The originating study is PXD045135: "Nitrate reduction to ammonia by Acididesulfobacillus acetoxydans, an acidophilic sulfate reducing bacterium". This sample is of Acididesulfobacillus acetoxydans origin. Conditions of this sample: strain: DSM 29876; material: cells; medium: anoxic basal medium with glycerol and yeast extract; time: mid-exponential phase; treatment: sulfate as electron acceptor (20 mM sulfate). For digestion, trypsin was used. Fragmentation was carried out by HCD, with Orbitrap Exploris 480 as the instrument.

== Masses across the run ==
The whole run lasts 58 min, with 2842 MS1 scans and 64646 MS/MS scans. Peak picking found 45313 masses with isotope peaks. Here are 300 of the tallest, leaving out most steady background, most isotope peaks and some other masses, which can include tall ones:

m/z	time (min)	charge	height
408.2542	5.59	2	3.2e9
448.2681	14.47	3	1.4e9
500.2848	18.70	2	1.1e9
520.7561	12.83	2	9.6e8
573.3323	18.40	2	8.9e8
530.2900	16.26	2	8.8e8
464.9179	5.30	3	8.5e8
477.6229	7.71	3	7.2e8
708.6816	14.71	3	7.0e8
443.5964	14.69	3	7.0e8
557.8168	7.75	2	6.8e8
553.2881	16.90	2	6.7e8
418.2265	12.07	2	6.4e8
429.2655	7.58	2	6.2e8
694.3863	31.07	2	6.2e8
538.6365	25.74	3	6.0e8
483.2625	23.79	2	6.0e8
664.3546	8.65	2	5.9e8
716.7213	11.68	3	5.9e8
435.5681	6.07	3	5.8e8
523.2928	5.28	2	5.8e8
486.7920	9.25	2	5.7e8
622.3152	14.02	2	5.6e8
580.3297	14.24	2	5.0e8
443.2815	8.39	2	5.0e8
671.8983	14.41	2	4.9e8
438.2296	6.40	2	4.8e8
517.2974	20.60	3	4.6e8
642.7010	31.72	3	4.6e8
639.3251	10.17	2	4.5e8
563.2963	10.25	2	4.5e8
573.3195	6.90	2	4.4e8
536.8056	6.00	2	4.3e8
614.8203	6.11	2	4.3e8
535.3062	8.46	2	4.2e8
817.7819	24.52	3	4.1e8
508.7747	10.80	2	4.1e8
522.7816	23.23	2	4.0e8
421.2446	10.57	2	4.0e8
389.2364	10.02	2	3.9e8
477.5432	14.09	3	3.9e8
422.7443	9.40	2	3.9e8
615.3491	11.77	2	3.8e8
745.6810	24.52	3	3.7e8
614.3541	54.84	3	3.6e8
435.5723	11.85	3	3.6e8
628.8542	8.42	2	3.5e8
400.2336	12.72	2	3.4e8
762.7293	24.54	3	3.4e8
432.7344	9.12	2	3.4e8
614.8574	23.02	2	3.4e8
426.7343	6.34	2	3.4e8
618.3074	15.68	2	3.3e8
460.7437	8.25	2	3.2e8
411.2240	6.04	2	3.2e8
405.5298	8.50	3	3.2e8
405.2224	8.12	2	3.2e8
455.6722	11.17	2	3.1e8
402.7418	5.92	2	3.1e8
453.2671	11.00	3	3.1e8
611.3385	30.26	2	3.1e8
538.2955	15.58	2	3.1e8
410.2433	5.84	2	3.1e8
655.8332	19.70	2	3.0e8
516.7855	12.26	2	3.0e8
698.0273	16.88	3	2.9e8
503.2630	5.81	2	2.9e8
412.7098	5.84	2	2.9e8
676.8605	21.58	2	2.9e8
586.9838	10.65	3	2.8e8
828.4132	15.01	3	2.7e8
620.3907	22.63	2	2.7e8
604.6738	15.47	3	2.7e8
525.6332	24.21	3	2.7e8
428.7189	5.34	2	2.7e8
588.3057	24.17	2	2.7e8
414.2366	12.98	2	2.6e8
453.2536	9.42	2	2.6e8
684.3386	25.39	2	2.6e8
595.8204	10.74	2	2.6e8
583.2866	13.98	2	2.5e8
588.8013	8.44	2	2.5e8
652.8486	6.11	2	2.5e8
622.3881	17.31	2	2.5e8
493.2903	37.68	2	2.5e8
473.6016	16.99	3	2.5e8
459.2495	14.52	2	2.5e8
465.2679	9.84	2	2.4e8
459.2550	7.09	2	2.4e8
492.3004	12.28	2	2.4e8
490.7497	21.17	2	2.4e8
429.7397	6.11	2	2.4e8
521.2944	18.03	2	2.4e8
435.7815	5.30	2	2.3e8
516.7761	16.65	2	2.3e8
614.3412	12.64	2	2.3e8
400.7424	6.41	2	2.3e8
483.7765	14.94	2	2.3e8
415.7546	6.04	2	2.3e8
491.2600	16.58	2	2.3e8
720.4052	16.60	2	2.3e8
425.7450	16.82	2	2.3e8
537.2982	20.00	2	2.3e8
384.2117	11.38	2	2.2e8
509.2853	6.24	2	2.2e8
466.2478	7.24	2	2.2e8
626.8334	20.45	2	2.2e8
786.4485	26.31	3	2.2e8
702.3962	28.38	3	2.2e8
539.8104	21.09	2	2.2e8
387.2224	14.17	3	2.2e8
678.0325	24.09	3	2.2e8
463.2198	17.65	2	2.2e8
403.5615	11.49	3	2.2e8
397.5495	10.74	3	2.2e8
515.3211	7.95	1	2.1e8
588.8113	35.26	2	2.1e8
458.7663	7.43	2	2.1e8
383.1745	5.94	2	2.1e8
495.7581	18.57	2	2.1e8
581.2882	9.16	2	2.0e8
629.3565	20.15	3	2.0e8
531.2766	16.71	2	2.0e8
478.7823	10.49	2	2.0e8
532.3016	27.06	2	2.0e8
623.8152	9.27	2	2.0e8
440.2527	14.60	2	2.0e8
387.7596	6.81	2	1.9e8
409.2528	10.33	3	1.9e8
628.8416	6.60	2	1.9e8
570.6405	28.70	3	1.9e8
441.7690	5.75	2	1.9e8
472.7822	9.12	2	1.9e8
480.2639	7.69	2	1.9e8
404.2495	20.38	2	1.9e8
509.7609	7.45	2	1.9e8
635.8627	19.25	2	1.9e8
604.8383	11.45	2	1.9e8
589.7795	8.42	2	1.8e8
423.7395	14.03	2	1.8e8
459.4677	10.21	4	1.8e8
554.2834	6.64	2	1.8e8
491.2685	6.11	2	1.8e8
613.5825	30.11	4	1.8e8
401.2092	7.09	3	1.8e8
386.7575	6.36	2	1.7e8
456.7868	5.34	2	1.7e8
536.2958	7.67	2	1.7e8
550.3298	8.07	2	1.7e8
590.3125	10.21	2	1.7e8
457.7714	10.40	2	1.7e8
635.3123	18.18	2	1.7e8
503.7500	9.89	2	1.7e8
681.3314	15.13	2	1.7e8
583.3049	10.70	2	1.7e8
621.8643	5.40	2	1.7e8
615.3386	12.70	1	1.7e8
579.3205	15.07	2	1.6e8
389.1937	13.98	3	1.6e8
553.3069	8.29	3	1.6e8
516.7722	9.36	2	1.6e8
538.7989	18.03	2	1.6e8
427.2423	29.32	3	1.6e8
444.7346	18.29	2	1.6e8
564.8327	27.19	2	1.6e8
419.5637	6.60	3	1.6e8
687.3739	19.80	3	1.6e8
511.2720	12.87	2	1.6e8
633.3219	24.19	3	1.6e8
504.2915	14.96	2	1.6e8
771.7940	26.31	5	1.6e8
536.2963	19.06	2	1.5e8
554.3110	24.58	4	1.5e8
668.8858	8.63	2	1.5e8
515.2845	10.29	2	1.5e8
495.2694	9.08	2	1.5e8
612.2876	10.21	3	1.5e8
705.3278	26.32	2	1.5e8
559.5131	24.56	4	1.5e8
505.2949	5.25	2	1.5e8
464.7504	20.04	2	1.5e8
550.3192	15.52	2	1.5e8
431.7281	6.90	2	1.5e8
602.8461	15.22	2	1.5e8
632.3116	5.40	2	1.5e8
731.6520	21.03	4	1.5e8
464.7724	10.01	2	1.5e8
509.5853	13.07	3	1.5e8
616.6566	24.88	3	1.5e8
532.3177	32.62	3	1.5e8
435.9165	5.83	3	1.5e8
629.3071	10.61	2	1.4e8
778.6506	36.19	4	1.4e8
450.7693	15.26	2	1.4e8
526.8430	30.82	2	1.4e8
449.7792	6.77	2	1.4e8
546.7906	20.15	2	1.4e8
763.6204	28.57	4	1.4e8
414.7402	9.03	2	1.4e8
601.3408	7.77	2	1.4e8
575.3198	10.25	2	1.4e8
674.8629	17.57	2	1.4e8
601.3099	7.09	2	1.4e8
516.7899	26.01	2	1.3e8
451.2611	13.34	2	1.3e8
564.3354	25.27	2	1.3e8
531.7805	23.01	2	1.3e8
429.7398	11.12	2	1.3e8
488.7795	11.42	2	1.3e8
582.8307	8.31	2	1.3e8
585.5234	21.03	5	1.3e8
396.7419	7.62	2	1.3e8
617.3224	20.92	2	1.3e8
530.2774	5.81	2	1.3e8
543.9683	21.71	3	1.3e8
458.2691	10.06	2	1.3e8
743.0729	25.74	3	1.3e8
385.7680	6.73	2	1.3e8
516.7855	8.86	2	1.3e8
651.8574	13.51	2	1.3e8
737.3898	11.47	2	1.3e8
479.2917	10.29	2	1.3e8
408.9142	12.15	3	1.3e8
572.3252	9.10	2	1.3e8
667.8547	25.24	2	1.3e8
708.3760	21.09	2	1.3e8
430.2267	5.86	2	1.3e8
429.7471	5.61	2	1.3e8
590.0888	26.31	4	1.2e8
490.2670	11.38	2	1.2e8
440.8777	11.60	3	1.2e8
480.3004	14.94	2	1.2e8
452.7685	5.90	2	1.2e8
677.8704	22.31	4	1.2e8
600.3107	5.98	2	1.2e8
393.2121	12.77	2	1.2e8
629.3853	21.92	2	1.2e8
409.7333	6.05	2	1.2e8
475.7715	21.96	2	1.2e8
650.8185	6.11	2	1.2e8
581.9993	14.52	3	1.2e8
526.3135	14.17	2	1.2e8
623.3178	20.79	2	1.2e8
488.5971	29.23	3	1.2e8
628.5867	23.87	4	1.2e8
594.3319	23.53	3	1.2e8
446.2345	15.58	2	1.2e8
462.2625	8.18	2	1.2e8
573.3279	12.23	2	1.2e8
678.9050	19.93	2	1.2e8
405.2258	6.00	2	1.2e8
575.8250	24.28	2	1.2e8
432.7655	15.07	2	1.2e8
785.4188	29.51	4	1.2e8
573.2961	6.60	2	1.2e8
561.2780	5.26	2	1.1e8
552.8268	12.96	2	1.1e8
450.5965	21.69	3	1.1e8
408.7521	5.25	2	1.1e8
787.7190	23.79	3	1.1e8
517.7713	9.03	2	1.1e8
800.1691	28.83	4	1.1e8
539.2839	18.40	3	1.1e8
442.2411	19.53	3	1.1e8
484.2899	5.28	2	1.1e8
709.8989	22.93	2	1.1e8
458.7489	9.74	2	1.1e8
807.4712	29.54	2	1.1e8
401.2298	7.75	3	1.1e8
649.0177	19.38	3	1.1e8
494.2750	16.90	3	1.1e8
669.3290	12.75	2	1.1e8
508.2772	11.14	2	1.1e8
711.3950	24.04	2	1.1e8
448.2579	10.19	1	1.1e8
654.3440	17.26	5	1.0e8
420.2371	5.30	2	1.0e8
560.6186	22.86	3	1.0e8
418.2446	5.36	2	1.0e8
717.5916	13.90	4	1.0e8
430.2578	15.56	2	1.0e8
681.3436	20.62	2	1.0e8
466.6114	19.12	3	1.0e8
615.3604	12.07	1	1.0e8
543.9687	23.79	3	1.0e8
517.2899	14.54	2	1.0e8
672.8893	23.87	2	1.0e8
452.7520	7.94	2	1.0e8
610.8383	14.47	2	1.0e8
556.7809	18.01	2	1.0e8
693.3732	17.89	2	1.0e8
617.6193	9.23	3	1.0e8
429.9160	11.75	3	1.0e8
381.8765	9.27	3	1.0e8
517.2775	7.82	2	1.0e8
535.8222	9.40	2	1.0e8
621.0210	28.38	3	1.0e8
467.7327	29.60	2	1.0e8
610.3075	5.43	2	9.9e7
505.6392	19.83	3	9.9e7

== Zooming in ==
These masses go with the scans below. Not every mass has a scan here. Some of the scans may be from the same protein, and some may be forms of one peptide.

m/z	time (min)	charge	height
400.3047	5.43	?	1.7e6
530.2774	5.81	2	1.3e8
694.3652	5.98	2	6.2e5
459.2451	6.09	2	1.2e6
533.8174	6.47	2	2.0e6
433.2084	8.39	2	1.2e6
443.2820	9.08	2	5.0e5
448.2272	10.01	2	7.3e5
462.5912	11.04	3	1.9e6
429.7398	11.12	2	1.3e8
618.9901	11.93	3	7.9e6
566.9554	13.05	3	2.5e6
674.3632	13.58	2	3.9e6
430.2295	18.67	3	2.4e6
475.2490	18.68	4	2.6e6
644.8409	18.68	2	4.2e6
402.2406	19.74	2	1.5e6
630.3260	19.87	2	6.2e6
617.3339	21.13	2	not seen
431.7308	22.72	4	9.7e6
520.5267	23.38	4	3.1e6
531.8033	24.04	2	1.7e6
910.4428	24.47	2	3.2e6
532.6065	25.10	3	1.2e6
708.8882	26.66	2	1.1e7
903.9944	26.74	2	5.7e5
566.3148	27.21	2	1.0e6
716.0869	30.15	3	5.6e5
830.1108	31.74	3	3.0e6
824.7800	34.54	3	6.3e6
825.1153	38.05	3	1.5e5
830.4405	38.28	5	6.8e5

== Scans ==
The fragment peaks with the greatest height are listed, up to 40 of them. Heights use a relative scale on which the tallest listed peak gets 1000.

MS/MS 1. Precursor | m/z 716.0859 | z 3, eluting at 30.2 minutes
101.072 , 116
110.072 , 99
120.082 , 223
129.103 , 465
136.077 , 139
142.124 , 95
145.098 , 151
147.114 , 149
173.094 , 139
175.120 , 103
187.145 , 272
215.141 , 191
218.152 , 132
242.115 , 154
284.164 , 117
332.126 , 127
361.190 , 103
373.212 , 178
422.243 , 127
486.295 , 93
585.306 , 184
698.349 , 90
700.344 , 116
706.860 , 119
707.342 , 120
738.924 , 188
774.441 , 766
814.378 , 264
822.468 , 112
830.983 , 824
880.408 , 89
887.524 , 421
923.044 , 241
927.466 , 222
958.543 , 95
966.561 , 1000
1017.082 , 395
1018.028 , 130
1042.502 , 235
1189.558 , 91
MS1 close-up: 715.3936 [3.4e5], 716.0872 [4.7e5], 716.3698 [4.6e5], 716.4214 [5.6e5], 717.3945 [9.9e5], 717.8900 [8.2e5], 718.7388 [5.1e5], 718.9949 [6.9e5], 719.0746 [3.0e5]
Peaks accounted for:
120.082	F immonium
145.098	int(AT-CO)
173.094	int(AT)
175.120	y1
187.145	a2
215.141	b2
284.164	b3-H2O
373.212	b4
486.295	b5
738.924	y12^2+
774.441	y13^2+
822.468	y14-NH3^2+
830.983	y14^2+
887.524	y15^2+
923.044	y16^2+
966.561	y17^2+
1017.082	y18^2+
Shortlist:
1. ITSALIATNLLLNKDRFSR (0.90)
Protein: Pterin binding enzyme (DEACI_1429, A0A8S0XB51)

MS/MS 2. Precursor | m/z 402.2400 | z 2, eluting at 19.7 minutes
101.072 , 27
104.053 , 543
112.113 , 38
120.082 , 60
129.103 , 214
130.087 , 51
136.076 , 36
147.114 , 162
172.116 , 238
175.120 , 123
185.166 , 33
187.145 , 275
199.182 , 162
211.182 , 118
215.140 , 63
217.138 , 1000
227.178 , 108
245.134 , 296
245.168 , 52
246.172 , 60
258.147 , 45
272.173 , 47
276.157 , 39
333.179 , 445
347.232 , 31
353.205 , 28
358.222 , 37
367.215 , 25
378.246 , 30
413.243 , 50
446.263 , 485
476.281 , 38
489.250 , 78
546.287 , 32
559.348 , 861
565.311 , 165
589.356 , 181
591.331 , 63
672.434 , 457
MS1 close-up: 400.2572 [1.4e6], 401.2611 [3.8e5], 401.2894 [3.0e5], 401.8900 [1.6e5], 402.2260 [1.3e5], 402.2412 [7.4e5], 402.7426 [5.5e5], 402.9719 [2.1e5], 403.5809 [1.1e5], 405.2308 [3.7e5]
Peaks accounted for:
104.053	M immonium
129.103	y1-H2O
130.087	y1-NH3
147.114	y1
199.182	int(LI-CO)
217.138	a2
227.178	int(LI)
245.134	b2
258.147	y2-H2O
276.157	y2
333.179	y3
358.222	b3
413.243	int(IIGE)
446.263	y4
559.348	y5
672.434	y6
Shortlist:
1. MLIIGEK (0.99)
Protein: Pterin binding enzyme (DEACI_1429, A0A8S0XB51)

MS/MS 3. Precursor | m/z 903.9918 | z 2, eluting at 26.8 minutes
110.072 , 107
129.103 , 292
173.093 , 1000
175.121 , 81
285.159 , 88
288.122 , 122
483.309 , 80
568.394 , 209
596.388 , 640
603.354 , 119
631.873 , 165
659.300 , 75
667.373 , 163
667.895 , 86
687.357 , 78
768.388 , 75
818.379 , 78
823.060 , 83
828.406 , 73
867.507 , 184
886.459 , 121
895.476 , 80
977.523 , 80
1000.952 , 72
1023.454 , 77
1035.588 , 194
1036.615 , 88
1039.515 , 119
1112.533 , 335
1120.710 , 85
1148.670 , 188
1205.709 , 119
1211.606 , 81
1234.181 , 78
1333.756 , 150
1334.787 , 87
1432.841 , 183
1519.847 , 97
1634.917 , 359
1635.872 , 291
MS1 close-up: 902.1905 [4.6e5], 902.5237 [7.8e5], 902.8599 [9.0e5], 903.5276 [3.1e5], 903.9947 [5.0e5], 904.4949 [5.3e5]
Peaks accounted for:
173.093	y2
285.159	int(GGAV)
288.122	y3
483.309	b4
568.394	a5
596.388	b5
603.354	b12^2+
631.873	b13^2+
659.300	y8
667.373	b14^2+
867.507	b8
895.476	parent-NH3^2+
1035.588	b10
1148.670	b11
1205.709	b12
1211.606	y14
1333.756	b14
1432.841	b15
1519.847	b16
1634.917	b17
Shortlist:
1. RLVNIPSSPALGGAVSDPG (0.99)
Protein: DegT/DnrJ/EryC1/StrS aminotransferase family (DEACI_2050, A0A8S0W5I8)

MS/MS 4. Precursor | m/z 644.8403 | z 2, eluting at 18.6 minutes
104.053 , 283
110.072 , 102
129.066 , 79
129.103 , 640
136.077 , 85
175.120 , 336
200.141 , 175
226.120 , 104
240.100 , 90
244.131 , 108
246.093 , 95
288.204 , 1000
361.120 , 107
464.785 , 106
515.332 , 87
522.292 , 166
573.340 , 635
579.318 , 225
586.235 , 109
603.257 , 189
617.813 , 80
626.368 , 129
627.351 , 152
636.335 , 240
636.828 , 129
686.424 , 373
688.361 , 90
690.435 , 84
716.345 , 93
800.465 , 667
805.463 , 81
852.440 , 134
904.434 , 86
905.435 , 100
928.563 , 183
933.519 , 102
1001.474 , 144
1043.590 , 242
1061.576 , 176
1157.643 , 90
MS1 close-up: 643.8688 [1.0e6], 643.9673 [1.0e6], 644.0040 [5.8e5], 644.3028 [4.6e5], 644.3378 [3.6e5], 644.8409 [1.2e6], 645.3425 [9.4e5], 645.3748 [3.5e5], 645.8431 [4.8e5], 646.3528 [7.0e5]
Peaks accounted for:
104.053	M immonium
175.120	y1
244.131	int(DK)
246.093	b2
288.204	y2
361.120	b3
464.785	y8^2+
522.292	y9^2+
573.340	y5
579.318	y10^2+
586.235	b5-NH3
603.257	b5
636.335	parent-NH3^2+
686.424	y6
716.345	b6
800.465	y7
928.563	y8
1001.474	b9
1043.590	y9
1157.643	y10
Shortlist:
1. MNDKNIGLDLR (0.99)
Protein: DegT/DnrJ/EryC1/StrS aminotransferase family (DEACI_2050, A0A8S0W5I8)

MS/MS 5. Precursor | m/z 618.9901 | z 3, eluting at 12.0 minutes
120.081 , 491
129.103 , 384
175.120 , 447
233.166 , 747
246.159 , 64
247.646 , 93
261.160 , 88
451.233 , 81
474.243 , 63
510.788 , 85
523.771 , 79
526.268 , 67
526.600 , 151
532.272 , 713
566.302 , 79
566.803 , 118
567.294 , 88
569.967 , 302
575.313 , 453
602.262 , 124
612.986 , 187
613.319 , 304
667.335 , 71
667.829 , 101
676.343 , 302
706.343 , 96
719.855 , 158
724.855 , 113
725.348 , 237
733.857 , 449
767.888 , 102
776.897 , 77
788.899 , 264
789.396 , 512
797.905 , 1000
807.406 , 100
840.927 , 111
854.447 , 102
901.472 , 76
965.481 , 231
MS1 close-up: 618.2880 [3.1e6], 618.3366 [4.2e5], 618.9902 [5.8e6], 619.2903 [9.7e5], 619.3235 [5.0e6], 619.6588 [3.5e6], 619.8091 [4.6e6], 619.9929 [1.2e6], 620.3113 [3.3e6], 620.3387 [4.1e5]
Peaks accounted for:
120.081	F immonium
175.120	y1
233.166	a2
247.646	y3^2+
261.160	b2
510.788	y7^2+
532.272	y12^3+
566.302	y8-H2O^2+
566.803	y8-NH3^2+
569.967	y13^3+
575.313	y8^2+
612.986	parent-H2O^3+
613.319	parent-NH3^3+
667.335	y10-H2O^2+
667.829	y10-NH3^2+
676.343	y10^2+
706.343	b6
724.855	y11-H2O^2+
725.348	y11-NH3^2+
733.857	y11^2+
788.899	y12-H2O^2+
789.396	y12-NH3^2+
797.905	y12^2+
840.927	b13^2+
854.447	y13^2+
Shortlist:
1. FIKDSDERQLEYRR (0.99)
Protein: S1 domain profile (DEACI_0540, A0A8S0XAI8)

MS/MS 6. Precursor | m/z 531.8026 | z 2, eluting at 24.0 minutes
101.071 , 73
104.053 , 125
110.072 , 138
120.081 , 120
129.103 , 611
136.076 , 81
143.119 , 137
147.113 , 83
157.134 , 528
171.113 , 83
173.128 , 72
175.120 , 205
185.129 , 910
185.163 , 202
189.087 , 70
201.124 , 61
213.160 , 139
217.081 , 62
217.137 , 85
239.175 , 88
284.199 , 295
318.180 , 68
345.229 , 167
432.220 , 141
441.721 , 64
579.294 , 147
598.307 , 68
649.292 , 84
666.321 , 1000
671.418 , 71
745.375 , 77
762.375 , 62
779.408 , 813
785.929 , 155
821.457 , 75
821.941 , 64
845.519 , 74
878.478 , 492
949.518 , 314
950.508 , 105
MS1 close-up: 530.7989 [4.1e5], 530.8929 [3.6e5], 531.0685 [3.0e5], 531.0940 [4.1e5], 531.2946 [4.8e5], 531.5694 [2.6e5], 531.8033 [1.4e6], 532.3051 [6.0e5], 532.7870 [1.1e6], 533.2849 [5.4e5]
Peaks accounted for:
120.081	F immonium
129.103	y1-H2O
143.119	int(AV-CO)
147.113	y1
157.134	a2
171.113	int(AV)
173.128	int(LS-CO)
185.129	b2
201.124	int(LS)
213.160	int(VL)
284.199	b3
318.180	y3
432.220	y4
579.294	y5
649.292	y6-NH3
666.321	y6
762.375	y7-NH3
779.408	y7
878.478	y8
949.518	y9
Shortlist:
1. LAVLSFNGNK (0.99)
Protein: DegT/DnrJ/EryC1/StrS aminotransferase family (DEACI_2050, A0A8S0W5I8)

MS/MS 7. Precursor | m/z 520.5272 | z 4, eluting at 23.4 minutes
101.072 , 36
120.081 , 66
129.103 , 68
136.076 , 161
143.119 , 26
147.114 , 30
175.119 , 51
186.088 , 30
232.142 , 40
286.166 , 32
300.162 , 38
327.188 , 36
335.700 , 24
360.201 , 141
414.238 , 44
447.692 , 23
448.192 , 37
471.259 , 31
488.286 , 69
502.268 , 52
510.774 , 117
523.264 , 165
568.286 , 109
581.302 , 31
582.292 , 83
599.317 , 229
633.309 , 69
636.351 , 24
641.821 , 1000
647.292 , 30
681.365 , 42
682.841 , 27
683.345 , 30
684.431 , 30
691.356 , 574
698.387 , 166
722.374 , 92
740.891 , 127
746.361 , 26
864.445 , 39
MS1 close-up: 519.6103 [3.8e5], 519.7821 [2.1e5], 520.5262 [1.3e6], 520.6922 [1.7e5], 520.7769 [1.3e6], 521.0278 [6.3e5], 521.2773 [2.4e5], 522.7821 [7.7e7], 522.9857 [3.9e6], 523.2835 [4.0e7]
Peaks accounted for:
101.072	Q immonium
120.081	F immonium
136.076	Y immonium
175.119	y1
186.088	int(GQ)
232.142	y2
300.162	b6^2+
360.201	y3
414.238	b4
471.259	b5
510.774	y9^2+
523.264	y4
568.286	y10^2+
581.302	b6-H2O
582.292	b6-NH3
599.317	b6
633.309	y11-NH3^2+
636.351	y5
641.821	y11^2+
681.365	b7-NH3
682.841	y12-NH3^2+
683.345	y12-NH3^2+ M+1
691.356	y12^2+
698.387	b7
722.374	b14^2+
740.891	y13^2+
864.445	y8
Shortlist:
1. DKGIGQVVFDRGGNIYQGR (0.98)
Protein: Large ribosomal subunit protein uL18 (rplR, A0A8S0XVA5)

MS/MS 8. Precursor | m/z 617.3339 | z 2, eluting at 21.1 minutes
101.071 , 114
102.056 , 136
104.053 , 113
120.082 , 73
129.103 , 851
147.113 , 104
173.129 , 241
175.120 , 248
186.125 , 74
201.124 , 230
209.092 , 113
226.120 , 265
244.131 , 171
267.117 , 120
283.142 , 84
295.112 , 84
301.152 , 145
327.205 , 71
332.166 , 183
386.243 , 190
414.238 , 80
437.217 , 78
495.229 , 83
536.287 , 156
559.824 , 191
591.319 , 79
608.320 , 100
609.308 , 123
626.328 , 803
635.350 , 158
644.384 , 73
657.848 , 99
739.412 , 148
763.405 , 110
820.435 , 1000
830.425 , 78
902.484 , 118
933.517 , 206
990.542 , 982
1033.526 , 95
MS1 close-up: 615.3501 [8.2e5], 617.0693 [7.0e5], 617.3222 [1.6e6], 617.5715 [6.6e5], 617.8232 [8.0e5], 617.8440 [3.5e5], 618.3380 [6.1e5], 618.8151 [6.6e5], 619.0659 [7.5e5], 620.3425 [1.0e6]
Peaks accounted for:
101.071	Q immonium
120.082	F immonium
175.120	y1
186.125	int(KG)
226.120	b2-H2O
244.131	b2
283.142	b3-H2O
301.152	b3
327.205	int(QVV)
386.243	a4
414.238	b4
437.217	y3
536.287	y4
559.824	y10^2+
635.350	y5
763.405	y6
820.435	y7
933.517	y8
990.542	y9
Shortlist:
1. DKGIGQVVFDR (0.99)
Protein: Large ribosomal subunit protein uL18 (rplR, A0A8S0XVA5)
Further peaks fit a co-eluting peptide: SIMYIPGNNPK (2+, m/z 617.32): y1 147.113, b2 201.124, b3 332.166, b4 495.229, y6 626.328, y7 739.412, y8 902.484, y9 1033.526

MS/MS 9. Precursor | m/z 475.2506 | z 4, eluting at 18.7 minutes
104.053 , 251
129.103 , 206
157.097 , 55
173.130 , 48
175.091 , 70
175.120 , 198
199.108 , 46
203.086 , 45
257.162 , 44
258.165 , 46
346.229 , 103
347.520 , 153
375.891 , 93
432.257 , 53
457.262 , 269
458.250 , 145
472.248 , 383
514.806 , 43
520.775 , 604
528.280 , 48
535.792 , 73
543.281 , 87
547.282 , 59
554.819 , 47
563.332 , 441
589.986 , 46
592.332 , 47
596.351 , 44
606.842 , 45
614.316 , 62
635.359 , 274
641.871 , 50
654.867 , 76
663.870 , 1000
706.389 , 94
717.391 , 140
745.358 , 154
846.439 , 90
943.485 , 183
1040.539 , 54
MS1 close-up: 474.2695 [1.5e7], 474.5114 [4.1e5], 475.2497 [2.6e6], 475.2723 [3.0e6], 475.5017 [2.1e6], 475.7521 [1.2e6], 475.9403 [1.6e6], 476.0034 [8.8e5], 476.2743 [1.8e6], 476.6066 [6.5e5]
Peaks accounted for:
104.053	M immonium
175.091	a2
175.120	y1
203.086	b2
347.520	y9^3+
432.257	y3
472.248	y8^2+
520.775	y9^2+
528.280	y14^3+
547.282	y4
717.391	y6
745.358	b7
846.439	y7
943.485	y8
1040.539	y9
Shortlist:
1. MALKDADLPPEGLDKER (0.99)
Protein: 3-oxoacyl-[acyl-carrier-protein] synthase 2 (DEACI_0867, A0A8S0WQM3)

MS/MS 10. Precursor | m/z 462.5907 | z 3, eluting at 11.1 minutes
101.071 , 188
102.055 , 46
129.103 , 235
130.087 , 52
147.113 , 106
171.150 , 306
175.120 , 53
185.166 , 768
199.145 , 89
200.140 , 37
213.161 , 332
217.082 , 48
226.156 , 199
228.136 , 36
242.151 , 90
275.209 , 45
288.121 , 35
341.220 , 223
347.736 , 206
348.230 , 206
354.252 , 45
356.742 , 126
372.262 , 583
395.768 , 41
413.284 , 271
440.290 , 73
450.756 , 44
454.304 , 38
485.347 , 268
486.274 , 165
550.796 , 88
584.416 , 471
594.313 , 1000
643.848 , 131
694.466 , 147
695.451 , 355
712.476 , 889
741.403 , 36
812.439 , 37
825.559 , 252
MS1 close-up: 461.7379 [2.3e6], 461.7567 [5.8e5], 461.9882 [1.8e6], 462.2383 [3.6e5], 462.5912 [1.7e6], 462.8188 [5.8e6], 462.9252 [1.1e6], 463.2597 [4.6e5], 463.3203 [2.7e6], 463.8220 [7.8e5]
Peaks accounted for:
102.055	E immonium
171.150	a2
175.120	y1
199.145	b2
288.121	int(SEA)
450.756	y9^2+
486.274	y10^2+
550.796	y11^2+
594.313	y12^2+
643.848	y13^2+
741.403	y7-NH3
812.439	y8-NH3
Shortlist:
1. VVSEAAAAGDRIAR (0.90)
Protein: Glucokinase (DEACI_0420, A0A8S0WLI4)
Further peaks fit a co-eluting peptide: VLQVLPKK (2+, m/z 462.82): y1 147.113, b2 213.161, y2 275.209, b3 341.220, y3 372.262, b4 440.290, y4 485.347, y5 584.416, y6 712.476, y7 825.559

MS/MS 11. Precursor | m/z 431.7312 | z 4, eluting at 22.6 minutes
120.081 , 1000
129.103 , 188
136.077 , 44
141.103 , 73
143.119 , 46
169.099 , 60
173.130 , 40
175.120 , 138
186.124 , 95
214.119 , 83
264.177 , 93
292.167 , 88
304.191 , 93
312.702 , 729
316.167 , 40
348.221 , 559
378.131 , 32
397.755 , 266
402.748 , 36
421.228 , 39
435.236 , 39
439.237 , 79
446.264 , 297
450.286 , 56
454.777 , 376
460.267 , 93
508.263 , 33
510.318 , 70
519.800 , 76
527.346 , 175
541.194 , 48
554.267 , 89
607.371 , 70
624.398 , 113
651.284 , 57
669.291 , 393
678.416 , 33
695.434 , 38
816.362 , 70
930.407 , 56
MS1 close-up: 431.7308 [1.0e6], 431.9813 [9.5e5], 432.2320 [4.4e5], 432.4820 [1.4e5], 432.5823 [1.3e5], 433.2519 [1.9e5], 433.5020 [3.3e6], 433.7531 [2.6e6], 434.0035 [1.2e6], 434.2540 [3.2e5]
Peaks accounted for:
120.081	F immonium
136.077	Y immonium
141.103	int(AP-CO)
169.099	int(AP)
175.120	y1
186.124	int(NV-CO)
214.119	int(NV)
264.177	y4^2+
292.167	b2
304.191	y5-NH3^2+
312.702	y5^2+
348.221	y6^2+
378.131	int(FDD)
397.755	y7^2+
421.228	b3-H2O
439.237	b3
446.264	y8-NH3^2+
450.286	int(PPVR)
454.777	y8^2+
510.318	y4-NH3
519.800	y9-NH3^2+
527.346	y4
541.194	int(YFDD)
554.267	b4
607.371	y5-NH3
624.398	y5
651.284	b5-H2O
669.291	b5
695.434	y6
816.362	b6
930.407	b7
Shortlist:
1. KYFDDFNVAPPVRR (0.99)
Protein: DsrC-like domain (DEACI_0677, A0A8S0W1W2)

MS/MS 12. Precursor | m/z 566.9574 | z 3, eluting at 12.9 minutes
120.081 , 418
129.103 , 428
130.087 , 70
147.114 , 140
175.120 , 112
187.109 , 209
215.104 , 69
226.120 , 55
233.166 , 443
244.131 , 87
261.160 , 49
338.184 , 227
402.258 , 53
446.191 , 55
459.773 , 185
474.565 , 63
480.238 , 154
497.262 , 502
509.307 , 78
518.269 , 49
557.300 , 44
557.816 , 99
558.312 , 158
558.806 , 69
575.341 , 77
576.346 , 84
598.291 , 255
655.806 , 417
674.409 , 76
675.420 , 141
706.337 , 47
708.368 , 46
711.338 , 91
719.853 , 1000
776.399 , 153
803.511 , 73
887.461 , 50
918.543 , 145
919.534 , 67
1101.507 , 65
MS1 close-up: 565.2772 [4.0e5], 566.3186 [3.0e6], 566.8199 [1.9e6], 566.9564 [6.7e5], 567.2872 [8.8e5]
Against scan 5, the neutral mass is about 156.10 Da lighter. The peaks in common include that scan's b2, b6 and y1. Moved by the same mass, divided by the ion's charge: that scan's y8^2+ to 497.262 (y7^2+ here), y10^2+ to 598.291 (y9^2+ here), y11^2+ to 655.806 (y10^2+ here), y12^2+ to 719.853 (y11^2+ here), y12^3+ to 480.238 (y11^3+ here).
Peaks accounted for:
120.081	F immonium
175.120	y1
233.166	a2
244.131	b4-NH3^2+
261.160	b2
338.184	y2
446.191	int(KDSD)
480.238	y11^3+
497.262	y7^2+
598.291	y9^2+
655.806	y10^2+
706.337	b6
708.368	y5
711.338	y11-NH3^2+
719.853	y11^2+
776.399	y12^2+
Shortlist:
1. FIKDSDERQLEYR (0.99)
Protein: S1 domain profile (DEACI_0540, A0A8S0XAI8)

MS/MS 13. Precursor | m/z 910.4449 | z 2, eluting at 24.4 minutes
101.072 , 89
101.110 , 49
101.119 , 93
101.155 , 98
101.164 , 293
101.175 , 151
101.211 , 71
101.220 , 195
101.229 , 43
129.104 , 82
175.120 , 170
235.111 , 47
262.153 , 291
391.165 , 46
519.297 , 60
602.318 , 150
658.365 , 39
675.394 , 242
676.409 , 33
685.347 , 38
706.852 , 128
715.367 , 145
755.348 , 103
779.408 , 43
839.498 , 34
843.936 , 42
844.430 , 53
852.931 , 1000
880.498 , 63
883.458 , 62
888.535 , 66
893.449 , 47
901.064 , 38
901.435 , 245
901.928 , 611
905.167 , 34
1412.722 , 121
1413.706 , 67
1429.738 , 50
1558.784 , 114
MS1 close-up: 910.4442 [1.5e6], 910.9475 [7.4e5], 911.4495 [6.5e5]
Peaks accounted for:
101.072	Q immonium
175.120	y1
235.111	a2
262.153	y2
391.165	b3
519.297	y4
602.318	y9^2+
658.365	y5-NH3
675.394	y5
706.852	y11-NH3^2+
715.367	y11^2+
843.936	y13-H2O^2+
844.430	y13-H2O^2+ M+1
852.931	y13^2+
901.435	parent-H2O^2+
901.928	parent-NH3^2+
1429.738	y11
Shortlist:
1. DFQPENWLDRKESR (0.99)
Protein: 3-oxoacyl-[acyl-carrier-protein] synthase 2 (DEACI_0867, A0A8S0WQM3)

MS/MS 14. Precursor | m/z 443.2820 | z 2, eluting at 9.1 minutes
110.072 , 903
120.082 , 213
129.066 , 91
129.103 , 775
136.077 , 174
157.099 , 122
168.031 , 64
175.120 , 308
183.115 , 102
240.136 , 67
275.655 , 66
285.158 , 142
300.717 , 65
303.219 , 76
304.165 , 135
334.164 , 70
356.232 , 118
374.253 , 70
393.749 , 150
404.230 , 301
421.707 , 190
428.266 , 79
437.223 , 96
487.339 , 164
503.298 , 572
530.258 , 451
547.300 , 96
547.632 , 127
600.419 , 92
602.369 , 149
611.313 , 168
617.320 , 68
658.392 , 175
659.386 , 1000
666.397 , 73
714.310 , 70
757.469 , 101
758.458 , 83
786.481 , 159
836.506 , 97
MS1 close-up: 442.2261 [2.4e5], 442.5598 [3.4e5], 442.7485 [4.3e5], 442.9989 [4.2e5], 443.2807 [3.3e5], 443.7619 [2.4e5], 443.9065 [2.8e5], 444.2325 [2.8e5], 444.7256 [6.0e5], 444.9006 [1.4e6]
Peaks accounted for:
129.103	a2
157.099	b2
175.120	y1
300.717	y5^2+
303.219	y2
356.232	y6-H2O^2+
374.253	y3
393.749	y7^2+
487.339	y4
600.419	y5
786.481	y7
Shortlist:
1. VGELIAKR (0.99)
Protein: Large ribosomal subunit protein uL18 (rplR, A0A8S0XVA5)
Further peaks fit a co-eluting peptide: GAVGVVGTAR (2+, m/z 443.76): b2 129.066, b4 285.158, y4 404.230, y5 503.298, y6 602.369, y7 659.386, y8 758.458

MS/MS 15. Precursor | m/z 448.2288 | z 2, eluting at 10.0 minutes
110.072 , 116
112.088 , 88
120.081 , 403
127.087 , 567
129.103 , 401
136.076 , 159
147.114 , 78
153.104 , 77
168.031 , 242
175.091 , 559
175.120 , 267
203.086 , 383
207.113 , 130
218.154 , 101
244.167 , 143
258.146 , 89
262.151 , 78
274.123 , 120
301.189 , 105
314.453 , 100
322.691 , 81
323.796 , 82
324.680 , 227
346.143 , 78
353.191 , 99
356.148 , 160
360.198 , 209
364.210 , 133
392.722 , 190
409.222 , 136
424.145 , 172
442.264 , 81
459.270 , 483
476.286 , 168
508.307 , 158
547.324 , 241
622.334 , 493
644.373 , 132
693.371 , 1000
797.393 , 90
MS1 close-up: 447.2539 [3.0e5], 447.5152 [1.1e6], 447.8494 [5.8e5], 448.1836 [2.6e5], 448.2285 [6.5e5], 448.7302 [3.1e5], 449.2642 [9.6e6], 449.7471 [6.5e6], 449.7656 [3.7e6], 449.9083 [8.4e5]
Peaks accounted for:
112.088	R-NH3 immonium
136.076	Y immonium
175.091	a2
175.120	y1
203.086	b2
274.123	b3
360.198	y3
459.270	y4
622.334	y5
693.371	y6
Shortlist:
1. AMAYVANR (0.99)
Protein: Glucokinase (DEACI_0420, A0A8S0WLI4)

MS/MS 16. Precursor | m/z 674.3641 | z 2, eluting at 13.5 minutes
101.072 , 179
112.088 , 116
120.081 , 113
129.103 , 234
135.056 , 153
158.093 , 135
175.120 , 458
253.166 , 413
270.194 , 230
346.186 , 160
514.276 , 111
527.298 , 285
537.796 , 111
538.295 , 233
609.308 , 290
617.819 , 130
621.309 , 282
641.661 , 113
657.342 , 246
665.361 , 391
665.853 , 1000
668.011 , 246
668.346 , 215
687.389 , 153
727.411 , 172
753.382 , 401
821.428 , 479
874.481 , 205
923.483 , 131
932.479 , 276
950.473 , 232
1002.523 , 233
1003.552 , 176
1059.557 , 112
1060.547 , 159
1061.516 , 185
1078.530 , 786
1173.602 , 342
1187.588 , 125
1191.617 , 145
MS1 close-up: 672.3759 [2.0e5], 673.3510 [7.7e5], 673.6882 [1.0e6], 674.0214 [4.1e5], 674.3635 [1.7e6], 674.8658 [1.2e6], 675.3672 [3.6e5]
Peaks accounted for:
101.072	Q immonium
112.088	R-NH3 immonium
120.081	F immonium
158.093	y1-NH3
175.120	y1
253.166	b2-NH3
270.194	b2
346.186	y3
527.298	b4
609.308	y10-NH3^2+
617.819	y10^2+
621.309	y5
665.361	parent-H2O^2+
665.853	parent-NH3^2+
727.411	b6
821.428	y7
874.481	b7
950.473	y8
1059.557	b9
1061.516	y9-NH3
1078.530	y9
1173.602	b10
Shortlist:
1. IRQESLFQGNR (0.99)
Protein: CobQ/CobB/MinD/ParA nucleotide binding domain protein (DEACI_1027, A0A8S0WM81)

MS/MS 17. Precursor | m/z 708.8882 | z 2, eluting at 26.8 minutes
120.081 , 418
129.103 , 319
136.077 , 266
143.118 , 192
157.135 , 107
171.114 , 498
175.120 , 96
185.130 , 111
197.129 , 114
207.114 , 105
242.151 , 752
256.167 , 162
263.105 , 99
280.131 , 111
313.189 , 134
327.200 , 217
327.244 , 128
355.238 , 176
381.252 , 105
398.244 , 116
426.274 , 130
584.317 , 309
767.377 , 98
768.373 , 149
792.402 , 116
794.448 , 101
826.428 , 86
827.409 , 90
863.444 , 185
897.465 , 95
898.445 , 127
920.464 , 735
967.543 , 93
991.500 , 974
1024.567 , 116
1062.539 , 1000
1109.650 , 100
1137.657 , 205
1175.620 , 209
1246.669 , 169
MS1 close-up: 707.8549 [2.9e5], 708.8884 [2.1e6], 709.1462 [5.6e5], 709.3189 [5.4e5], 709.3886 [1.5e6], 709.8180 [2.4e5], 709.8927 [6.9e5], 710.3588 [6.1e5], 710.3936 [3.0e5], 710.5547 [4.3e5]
Peaks accounted for:
120.081	F immonium
143.118	a2
157.135	int(AL-CO)
171.114	b2
185.130	int(AL)
242.151	b3
256.167	int(AAL)
263.105	y2-NH3
280.131	y2
313.189	int(LAAG)
327.244	a4
355.238	b4
426.274	b5
792.402	y7
863.444	y8
920.464	y9
967.543	b11
991.500	y10
1024.567	b12
1062.539	y11
1109.650	a13
1137.657	b13
1175.620	y12
1246.669	y13
Shortlist:
1. VAALAAGAREGGLNF (0.99)
Protein: Large ribosomal subunit protein uL18 (rplR, A0A8S0XVA5)

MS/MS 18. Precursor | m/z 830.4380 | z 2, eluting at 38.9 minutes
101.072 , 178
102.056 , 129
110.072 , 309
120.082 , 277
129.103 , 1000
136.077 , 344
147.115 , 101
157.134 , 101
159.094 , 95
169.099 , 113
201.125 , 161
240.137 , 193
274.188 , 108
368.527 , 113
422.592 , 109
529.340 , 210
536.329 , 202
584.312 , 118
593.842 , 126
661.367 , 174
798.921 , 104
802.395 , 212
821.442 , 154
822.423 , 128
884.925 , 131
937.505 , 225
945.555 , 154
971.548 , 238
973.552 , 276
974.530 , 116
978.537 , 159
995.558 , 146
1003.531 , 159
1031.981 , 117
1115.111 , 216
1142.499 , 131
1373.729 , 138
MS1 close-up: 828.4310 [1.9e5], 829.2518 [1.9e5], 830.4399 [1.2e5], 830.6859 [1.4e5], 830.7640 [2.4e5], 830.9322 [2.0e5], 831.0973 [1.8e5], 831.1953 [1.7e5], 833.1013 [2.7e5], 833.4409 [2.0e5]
Peaks accounted for: none made
Shortlist: unassigned

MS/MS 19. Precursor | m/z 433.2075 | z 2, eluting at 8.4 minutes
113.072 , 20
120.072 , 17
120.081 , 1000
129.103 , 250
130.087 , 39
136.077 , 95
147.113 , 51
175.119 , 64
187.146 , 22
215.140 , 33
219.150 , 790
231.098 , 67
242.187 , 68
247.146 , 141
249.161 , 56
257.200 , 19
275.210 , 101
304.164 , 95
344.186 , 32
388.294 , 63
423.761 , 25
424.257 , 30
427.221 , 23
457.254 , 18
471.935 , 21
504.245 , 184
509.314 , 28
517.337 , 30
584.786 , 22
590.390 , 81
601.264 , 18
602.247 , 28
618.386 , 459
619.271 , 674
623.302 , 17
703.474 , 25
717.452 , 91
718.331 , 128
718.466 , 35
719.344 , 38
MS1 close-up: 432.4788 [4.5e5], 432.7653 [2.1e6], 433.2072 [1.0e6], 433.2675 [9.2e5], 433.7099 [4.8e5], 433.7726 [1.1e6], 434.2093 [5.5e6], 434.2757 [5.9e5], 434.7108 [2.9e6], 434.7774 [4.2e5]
Peaks accounted for:
120.081	F immonium
175.119	y1
219.150	a2
247.146	b2
304.164	y2
504.245	y4
601.264	y5-H2O
602.247	y5-NH3
619.271	y5
Shortlist:
1. FVDAEER (0.99)
Protein: DegT/DnrJ/EryC1/StrS aminotransferase family (DEACI_2050, A0A8S0W5I8)

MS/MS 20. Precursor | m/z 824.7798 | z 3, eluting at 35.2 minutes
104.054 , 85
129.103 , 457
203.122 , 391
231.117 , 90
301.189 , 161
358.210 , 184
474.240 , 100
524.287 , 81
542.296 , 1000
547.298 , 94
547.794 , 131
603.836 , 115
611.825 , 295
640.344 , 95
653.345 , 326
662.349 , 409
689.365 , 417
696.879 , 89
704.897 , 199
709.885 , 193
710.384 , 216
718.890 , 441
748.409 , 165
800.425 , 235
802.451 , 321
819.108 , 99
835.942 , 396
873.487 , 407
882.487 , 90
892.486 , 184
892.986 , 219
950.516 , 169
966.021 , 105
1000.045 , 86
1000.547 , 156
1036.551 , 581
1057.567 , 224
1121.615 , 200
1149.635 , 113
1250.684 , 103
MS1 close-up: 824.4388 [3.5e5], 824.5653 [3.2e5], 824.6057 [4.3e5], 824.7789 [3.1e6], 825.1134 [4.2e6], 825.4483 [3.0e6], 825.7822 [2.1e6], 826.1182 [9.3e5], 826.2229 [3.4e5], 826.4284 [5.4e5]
Peaks accounted for:
104.054	M immonium
129.103	y1-H2O
203.122	a2
231.117	b2
301.189	y3
358.210	y4
474.240	b4
524.287	y6-H2O
542.296	y6
547.794	b9^2+
611.825	b10^2+
653.345	b11-H2O^2+
662.349	b11^2+
689.365	y7
709.885	b12-H2O^2+
710.384	b12-NH3^2+
718.890	b12^2+
800.425	b13^2+
802.451	y8
819.108	parent-NH3^3+
835.942	b14^2+
873.487	y9
892.486	b15^2+
892.986	b15^2+ M+1
950.516	y17^2+
966.021	b16^2+
1000.045	y18^2+
1000.547	y18^2+ M+1
1036.551	y10
1057.567	y19^2+
1121.615	y20^2+
1149.635	y11
1250.684	y12
Shortlist:
1. MVKDVHRDLQTIYALFPSGPGK (0.99)
Protein: DsrC-like domain (DEACI_0677, A0A8S0W1W2)

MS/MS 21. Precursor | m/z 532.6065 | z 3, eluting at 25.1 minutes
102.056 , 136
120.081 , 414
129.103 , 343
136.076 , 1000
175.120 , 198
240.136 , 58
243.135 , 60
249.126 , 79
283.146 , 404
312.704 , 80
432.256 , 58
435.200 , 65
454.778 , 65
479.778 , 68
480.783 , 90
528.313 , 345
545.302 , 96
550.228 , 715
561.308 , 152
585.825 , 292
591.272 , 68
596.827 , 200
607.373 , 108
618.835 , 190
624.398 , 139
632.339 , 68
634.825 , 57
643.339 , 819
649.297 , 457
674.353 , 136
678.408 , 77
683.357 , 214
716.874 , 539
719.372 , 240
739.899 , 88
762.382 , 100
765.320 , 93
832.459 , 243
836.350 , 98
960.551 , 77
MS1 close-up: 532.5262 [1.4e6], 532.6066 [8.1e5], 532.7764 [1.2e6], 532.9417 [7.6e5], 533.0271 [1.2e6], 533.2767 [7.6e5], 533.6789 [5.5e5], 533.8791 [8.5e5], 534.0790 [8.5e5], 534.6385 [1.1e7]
Compared with scan 11, the neutral mass is about 128.10 Da lighter. The peaks in common include scan 11's y1, y5, y5^2+ and y8^2+.
Peaks accounted for:
120.081	F immonium
136.076	Y immonium
175.120	y1
283.146	a2
312.704	y5^2+
454.778	y8^2+
528.313	y9^2+
585.825	y10^2+
607.373	y5-NH3
624.398	y5
634.825	y11-NH3^2+
643.339	y11^2+
678.408	y6-NH3
716.874	y12^2+
Shortlist:
1. YFDDFNVAPPVRR (0.99)
Protein: DsrC-like domain (DEACI_0677, A0A8S0W1W2)
Further peaks fit a co-eluting peptide: RYDDVLEFEKLSAEERK (4+, m/z 532.53): y3 432.256, b3 435.200, b4 550.228, y5 632.339, b5 649.297, y6 719.372, b6 762.382, y7 832.459, y8 960.551

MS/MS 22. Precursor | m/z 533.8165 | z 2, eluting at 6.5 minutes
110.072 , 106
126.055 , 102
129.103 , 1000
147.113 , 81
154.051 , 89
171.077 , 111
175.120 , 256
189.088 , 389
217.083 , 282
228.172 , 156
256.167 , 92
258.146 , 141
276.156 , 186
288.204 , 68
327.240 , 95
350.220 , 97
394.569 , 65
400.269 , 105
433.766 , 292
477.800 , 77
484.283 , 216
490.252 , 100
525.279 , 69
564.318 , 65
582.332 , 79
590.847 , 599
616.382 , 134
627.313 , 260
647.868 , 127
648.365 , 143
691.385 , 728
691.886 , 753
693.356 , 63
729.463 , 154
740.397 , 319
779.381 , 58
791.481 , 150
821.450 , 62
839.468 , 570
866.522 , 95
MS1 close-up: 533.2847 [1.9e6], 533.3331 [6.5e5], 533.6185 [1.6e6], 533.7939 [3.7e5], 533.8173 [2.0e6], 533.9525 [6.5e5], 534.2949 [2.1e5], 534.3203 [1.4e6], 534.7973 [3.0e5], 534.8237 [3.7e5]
Peaks accounted for:
110.072	H immonium
129.103	y1-H2O
147.113	y1
228.172	b2
258.146	y2-H2O
276.156	y2
327.240	b3
350.220	int(VIH)
484.283	y8^2+
490.252	y4
627.313	y5
740.397	y6
791.481	b7
821.450	y7-H2O
839.468	y7
Shortlist:
1. VKVIHVDEK (0.99)
Protein: S1 domain profile (DEACI_0540, A0A8S0XAI8)

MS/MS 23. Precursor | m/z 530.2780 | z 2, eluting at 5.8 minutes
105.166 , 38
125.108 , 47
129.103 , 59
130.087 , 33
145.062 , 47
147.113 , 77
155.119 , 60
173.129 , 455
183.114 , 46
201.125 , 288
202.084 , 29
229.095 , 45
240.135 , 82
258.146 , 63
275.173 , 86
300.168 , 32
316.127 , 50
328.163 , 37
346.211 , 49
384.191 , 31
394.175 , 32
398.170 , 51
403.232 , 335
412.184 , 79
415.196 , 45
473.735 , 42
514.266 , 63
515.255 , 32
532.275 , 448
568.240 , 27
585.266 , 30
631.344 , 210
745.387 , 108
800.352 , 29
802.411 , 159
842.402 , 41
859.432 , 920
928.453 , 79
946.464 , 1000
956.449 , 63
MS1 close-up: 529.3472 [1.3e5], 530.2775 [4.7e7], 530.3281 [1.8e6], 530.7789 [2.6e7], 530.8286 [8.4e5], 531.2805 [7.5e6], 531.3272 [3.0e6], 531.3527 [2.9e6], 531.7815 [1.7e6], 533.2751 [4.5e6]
Peaks accounted for:
129.103	y1-H2O
130.087	y1-NH3
145.062	int(SG)
147.113	y1
173.129	a2
183.114	b2-H2O
201.125	b2
202.084	int(SGG)
229.095	int(GGN)
240.135	b3-H2O
258.146	b3
275.173	y2
316.127	int(SGGN)
328.163	int(GGNV)
346.211	y3
403.232	y4
412.184	b5-NH3
473.735	y10^2+
514.266	y5-H2O
532.275	y5
631.344	y6
745.387	y7
802.411	y8
842.402	y9-NH3
859.432	y9
928.453	y10-H2O
946.464	y10
Shortlist:
1. LSGGNVEGAQK (0.99)
Protein: Large ribosomal subunit protein uL18 (rplR, A0A8S0XVA5)

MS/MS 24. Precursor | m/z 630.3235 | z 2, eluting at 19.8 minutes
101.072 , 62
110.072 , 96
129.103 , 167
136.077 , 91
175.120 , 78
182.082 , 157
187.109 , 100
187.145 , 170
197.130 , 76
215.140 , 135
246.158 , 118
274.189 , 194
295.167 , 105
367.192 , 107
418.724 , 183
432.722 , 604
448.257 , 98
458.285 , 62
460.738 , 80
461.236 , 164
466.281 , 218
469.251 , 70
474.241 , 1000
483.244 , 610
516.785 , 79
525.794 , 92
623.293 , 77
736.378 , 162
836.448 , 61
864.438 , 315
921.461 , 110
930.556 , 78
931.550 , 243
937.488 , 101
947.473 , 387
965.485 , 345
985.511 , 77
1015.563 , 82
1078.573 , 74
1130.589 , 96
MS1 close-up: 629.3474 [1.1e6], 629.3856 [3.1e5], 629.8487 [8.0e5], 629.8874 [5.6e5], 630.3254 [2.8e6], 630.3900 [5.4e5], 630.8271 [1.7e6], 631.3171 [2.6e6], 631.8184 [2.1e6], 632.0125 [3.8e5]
Peaks accounted for:
101.072	Q immonium
110.072	H immonium
136.077	Y immonium
182.082	y1
187.109	a2
187.145	int(TI-CO)
197.130	int(TI-H2O)
215.140	int(TI)
295.167	y2
432.722	b7^2+
474.241	b8-H2O^2+
483.244	b8^2+
623.293	b5
736.378	b6
836.448	a7
864.438	b7
937.488	a8
947.473	b8-H2O
965.485	b8
1078.573	b9
Shortlist:
1. DVHRDLQTIY (0.99)
Protein: DsrC-like domain (DEACI_0677, A0A8S0W1W2)

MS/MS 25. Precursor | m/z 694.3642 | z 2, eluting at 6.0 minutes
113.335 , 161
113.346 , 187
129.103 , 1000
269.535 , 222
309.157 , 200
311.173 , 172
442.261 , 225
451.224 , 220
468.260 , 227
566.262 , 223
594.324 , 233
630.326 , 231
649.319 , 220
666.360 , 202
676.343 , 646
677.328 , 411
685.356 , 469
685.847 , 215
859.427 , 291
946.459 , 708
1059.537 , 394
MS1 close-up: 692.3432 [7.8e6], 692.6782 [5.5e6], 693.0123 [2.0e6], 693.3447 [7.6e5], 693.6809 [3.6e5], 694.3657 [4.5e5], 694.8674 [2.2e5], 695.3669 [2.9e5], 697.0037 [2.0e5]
Peaks accounted for:
129.103	y1-H2O
311.173	b3-H2O
442.261	b4
594.324	y12^2+
685.356	parent-H2O^2+
685.847	parent-NH3^2+
859.427	y9
946.459	y10
1059.537	y11
Shortlist:
1. EAKLSGGNVEGAQK (0.90)
Protein: Large ribosomal subunit protein uL18 (rplR, A0A8S0XVA5)

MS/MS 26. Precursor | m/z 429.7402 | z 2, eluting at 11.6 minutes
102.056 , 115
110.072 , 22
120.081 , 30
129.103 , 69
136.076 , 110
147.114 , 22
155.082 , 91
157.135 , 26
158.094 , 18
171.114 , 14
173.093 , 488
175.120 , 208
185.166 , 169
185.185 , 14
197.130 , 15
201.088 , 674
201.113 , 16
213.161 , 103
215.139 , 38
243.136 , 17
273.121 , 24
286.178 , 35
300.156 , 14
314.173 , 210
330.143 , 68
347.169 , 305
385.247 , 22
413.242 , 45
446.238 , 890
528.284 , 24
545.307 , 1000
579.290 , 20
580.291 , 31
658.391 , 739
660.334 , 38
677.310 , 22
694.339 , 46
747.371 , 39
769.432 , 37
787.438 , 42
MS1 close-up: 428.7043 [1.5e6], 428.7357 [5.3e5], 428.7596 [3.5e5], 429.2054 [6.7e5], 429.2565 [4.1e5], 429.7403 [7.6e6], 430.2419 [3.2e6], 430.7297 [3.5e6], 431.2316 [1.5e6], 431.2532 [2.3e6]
Peaks accounted for:
102.056	E immonium
158.094	y1-NH3
173.093	a2
175.120	y1
185.166	int(IV-CO)
201.088	b2
213.161	int(IV)
215.139	int(EI-CO)
243.136	int(EI)
273.121	y2-NH3
286.178	a3
314.173	b3
330.143	y3-NH3
347.169	y3
385.247	a4
413.242	b4
446.238	y4
528.284	y5-NH3
545.307	y5
658.391	y6
787.438	y7
Shortlist:
1. AEIVVGDR (0.99)
Protein: DsrC-like domain (DEACI_0677, A0A8S0W1W2)

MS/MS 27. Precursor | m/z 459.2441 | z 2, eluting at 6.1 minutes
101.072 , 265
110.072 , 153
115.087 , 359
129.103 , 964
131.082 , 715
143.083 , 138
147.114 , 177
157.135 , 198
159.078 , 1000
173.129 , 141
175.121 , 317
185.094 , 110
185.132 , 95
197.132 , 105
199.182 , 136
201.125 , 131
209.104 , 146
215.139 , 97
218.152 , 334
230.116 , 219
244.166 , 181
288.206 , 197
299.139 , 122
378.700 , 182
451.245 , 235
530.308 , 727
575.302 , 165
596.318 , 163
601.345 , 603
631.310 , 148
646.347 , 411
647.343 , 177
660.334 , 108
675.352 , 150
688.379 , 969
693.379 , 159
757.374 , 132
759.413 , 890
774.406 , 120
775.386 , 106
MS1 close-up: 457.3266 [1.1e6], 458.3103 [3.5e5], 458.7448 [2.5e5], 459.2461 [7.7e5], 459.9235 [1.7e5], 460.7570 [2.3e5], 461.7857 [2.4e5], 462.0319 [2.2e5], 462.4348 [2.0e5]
Peaks accounted for:
101.072	Q immonium
115.087	int(AA-CO)
131.082	a2
143.083	int(AA)
159.078	b2
175.121	y1
230.116	b3
288.206	y2
299.139	b4-H2O
530.308	y5
601.345	y6
688.379	y7
759.413	y8
Shortlist:
1. SAASAGQGLR (0.99)
Protein: ComEC/Rec2-related protein (DEACI_0013, A0A8S0WV48)

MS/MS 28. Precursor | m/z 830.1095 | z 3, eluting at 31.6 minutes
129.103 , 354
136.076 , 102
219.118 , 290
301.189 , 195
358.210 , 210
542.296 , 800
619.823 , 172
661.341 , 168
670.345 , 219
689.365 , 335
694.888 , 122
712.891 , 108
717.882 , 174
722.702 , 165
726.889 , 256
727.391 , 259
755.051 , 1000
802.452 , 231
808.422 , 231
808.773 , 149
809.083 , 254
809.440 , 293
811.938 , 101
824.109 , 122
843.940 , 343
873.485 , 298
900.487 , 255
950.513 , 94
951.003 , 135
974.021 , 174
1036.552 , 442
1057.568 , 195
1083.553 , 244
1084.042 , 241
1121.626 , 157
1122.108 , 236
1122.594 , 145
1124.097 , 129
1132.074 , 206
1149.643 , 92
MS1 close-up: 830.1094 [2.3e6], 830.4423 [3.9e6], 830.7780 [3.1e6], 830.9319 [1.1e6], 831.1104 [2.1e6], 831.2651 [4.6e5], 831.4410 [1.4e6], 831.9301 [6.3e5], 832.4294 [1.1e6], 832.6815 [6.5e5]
Relative to scan 20, the neutral mass is about 15.99 Da heavier. The peaks in common include that scan's y6, y7, y8, y9, y10, y11, y17^2+ and y19^2+. Shifted by that mass, divided by the ion's charge: that scan's b10^2+ to 619.823, b11^2+ to 670.345, b12^2+ to 726.889, b13^2+ to 808.422, b14^2+ to 843.940.
Peaks accounted for:
129.103	y1-H2O
136.076	Y immonium
219.118	a2
301.189	y3
358.210	y4
542.296	y6
619.823	b10^2+
661.341	b11-H2O^2+
670.345	b11^2+
689.365	y7
717.882	b12-H2O^2+
726.889	b12^2+
727.391	b12^2+ M+1
802.452	y8
808.422	b13^2+
808.773	parent-CH4SO^3+
824.109	parent-H2O^3+
843.940	b14^2+
873.485	y9
900.487	b15^2+
950.513	y17^2+
974.021	b16^2+
1036.552	y10
1057.568	y19^2+
1149.643	y11
Shortlist:
1. M[+15.9949]VKDVHRDLQTIYALFPSGPGK (0.99)
Protein: DsrC-like domain (DEACI_0677, A0A8S0W1W2)

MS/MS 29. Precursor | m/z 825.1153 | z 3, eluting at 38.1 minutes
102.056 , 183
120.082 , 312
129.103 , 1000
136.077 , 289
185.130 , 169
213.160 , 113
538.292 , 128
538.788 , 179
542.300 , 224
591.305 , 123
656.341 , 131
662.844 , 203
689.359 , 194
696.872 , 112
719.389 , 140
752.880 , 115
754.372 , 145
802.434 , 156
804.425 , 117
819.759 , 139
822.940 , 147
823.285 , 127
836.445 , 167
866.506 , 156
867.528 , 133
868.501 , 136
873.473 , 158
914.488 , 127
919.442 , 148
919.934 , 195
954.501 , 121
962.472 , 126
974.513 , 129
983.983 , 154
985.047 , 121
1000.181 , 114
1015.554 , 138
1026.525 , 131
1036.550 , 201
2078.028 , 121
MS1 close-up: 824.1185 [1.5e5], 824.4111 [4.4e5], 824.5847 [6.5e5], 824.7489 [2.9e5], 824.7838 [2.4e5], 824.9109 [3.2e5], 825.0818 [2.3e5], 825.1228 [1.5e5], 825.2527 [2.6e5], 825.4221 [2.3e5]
Compared with scan 20, this peptide measures about 1.01 Da heavier. The peaks in common include scan 20's y6, y7, y8, y9 and y10. Shifted by that mass, divided by the ion's charge: that scan's b11^2+ to 662.844, b12^2+ to 719.389, b14^2+ to 836.445.
Peaks accounted for:
120.082	F immonium
129.103	y1-H2O
136.077	Y immonium
538.788	b9-H2O^2+
542.300	y6
662.844	b11^2+
689.359	y7
719.389	b12^2+
802.434	y8
804.425	y15^2+
836.445	b14^2+
873.473	y9
1036.550	y10
Shortlist:
1. MVKDVHRDLQ[+0.9840]TIYALFPSGPGK (0.55)
2. MVKDVHRDLQTIYALFPSGPGK isolated at M+1 (0.10)
3. MVKDVHR[+0.9840]DLQTIYALFPSGPGK (0.10)
4. something else (0.25)
Protein: DsrC-like domain (DEACI_0677, A0A8S0W1W2), if the peptide is right

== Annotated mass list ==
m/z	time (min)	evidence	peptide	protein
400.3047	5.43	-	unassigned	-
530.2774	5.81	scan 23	LSGGNVEGAQK	rplR
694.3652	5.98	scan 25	EAKLSGGNVEGAQK	rplR
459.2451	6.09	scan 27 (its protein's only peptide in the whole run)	SAASAGQGLR	ComEC/Rec2-related protein (A0A8S0WV48) (rests on one peptide)
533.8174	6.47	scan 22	VKVIHVDEK	S1 domain profile (A0A8S0XAI8)
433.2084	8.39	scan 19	FVDAEER	DegT/DnrJ/EryC1/StrS aminotransferase family (A0A8S0W5I8)
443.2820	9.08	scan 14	VGELIAKR	rplR
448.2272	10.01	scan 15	AMAYVANR	Glucokinase (A0A8S0WLI4)
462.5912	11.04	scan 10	VVSEAAAAGDRIAR	Glucokinase (A0A8S0WLI4)
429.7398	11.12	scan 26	AEIVVGDR	DsrC-like domain (A0A8S0W1W2)
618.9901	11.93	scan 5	FIKDSDERQLEYRR	S1 domain profile (A0A8S0XAI8)
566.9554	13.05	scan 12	FIKDSDERQLEYR	S1 domain profile (A0A8S0XAI8)
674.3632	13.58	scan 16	IRQESLFQGNR	CobQ/CobB/MinD/ParA nucleotide binding domain protein (A0A8S0WM81)
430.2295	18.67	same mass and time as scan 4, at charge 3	MNDKNIGLDLR	DegT/DnrJ/EryC1/StrS aminotransferase family (A0A8S0W5I8)
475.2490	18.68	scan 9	MALKDADLPPEGLDKER	3-oxoacyl-[acyl-carrier-protein] synthase 2 (A0A8S0WQM3)
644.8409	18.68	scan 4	MNDKNIGLDLR	DegT/DnrJ/EryC1/StrS aminotransferase family (A0A8S0W5I8)
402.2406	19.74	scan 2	MLIIGEK	Pterin binding enzyme (A0A8S0XB51)
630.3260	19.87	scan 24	DVHRDLQTIY	DsrC-like domain (A0A8S0W1W2)
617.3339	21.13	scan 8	DKGIGQVVFDR	rplR
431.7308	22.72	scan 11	KYFDDFNVAPPVRR	DsrC-like domain (A0A8S0W1W2)
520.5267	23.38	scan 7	DKGIGQVVFDRGGNIYQGR	rplR
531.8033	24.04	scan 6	LAVLSFNGNK	DegT/DnrJ/EryC1/StrS aminotransferase family (A0A8S0W5I8)
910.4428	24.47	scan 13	DFQPENWLDRKESR	3-oxoacyl-[acyl-carrier-protein] synthase 2 (A0A8S0WQM3)
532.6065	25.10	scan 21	YFDDFNVAPPVRR	DsrC-like domain (A0A8S0W1W2)
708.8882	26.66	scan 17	VAALAAGAREGGLNF	rplR
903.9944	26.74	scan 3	RLVNIPSSPALGGAVSDPG	DegT/DnrJ/EryC1/StrS aminotransferase family (A0A8S0W5I8)
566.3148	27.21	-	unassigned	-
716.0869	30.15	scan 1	ITSALIATNLLLNKDRFSR	Pterin binding enzyme (A0A8S0XB51)
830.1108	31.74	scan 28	M[+15.9949]VKDVHRDLQTIYALFPSGPGK	DsrC-like domain (A0A8S0W1W2)
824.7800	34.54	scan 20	MVKDVHRDLQTIYALFPSGPGK	DsrC-like domain (A0A8S0W1W2)
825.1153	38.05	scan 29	MVKDVHRDLQ[+0.9840]TIYALFPSGPGK (uncertain)	DsrC-like domain (A0A8S0W1W2), if the peptide is right
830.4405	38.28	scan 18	unassigned	-

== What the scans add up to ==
- Scans 1 and 2: 2 peptides of Pterin binding enzyme (DEACI_1429, A0A8S0XB51). These scans cover residues 1-7 and 232-250 of its 263 residues.
- Scans 3, 4, 6 and 19: 4 peptides of DegT/DnrJ/EryC1/StrS aminotransferase family (DEACI_2050, A0A8S0W5I8). These scans cover residues 8-18, 130-136, 221-230 and 388-406 of its 406 residues.
- Scans 5, 12 and 22: 3 peptides of S1 domain profile (DEACI_0540, A0A8S0XAI8). These scans cover residues 58-66 and 100-113 of its 127 residues.
- Scans 7, 8, 14, 17, 23 and 25: 6 peptides of Large ribosomal subunit protein uL18 (rplR, A0A8S0XVA5). These scans cover residues 65-86 and 89-122 of its 122 residues.
- Scans 9 and 13: 2 peptides of 3-oxoacyl-[acyl-carrier-protein] synthase 2 (DEACI_0867, A0A8S0WQM3). These scans cover residues 55-68 and 83-99 of its 414 residues.
- Scans 10 and 15: 2 peptides of Glucokinase (DEACI_0420, A0A8S0WLI4). These scans cover residues 223-236 and 287-294 of its 327 residues.
- Scans 11, 20, 21, 24, 26 and 28: 5 peptides of DsrC-like domain (DEACI_0677, A0A8S0W1W2). These scans cover residues 2-9 and 54-89 of its 104 residues. Scan 29 may belong here too.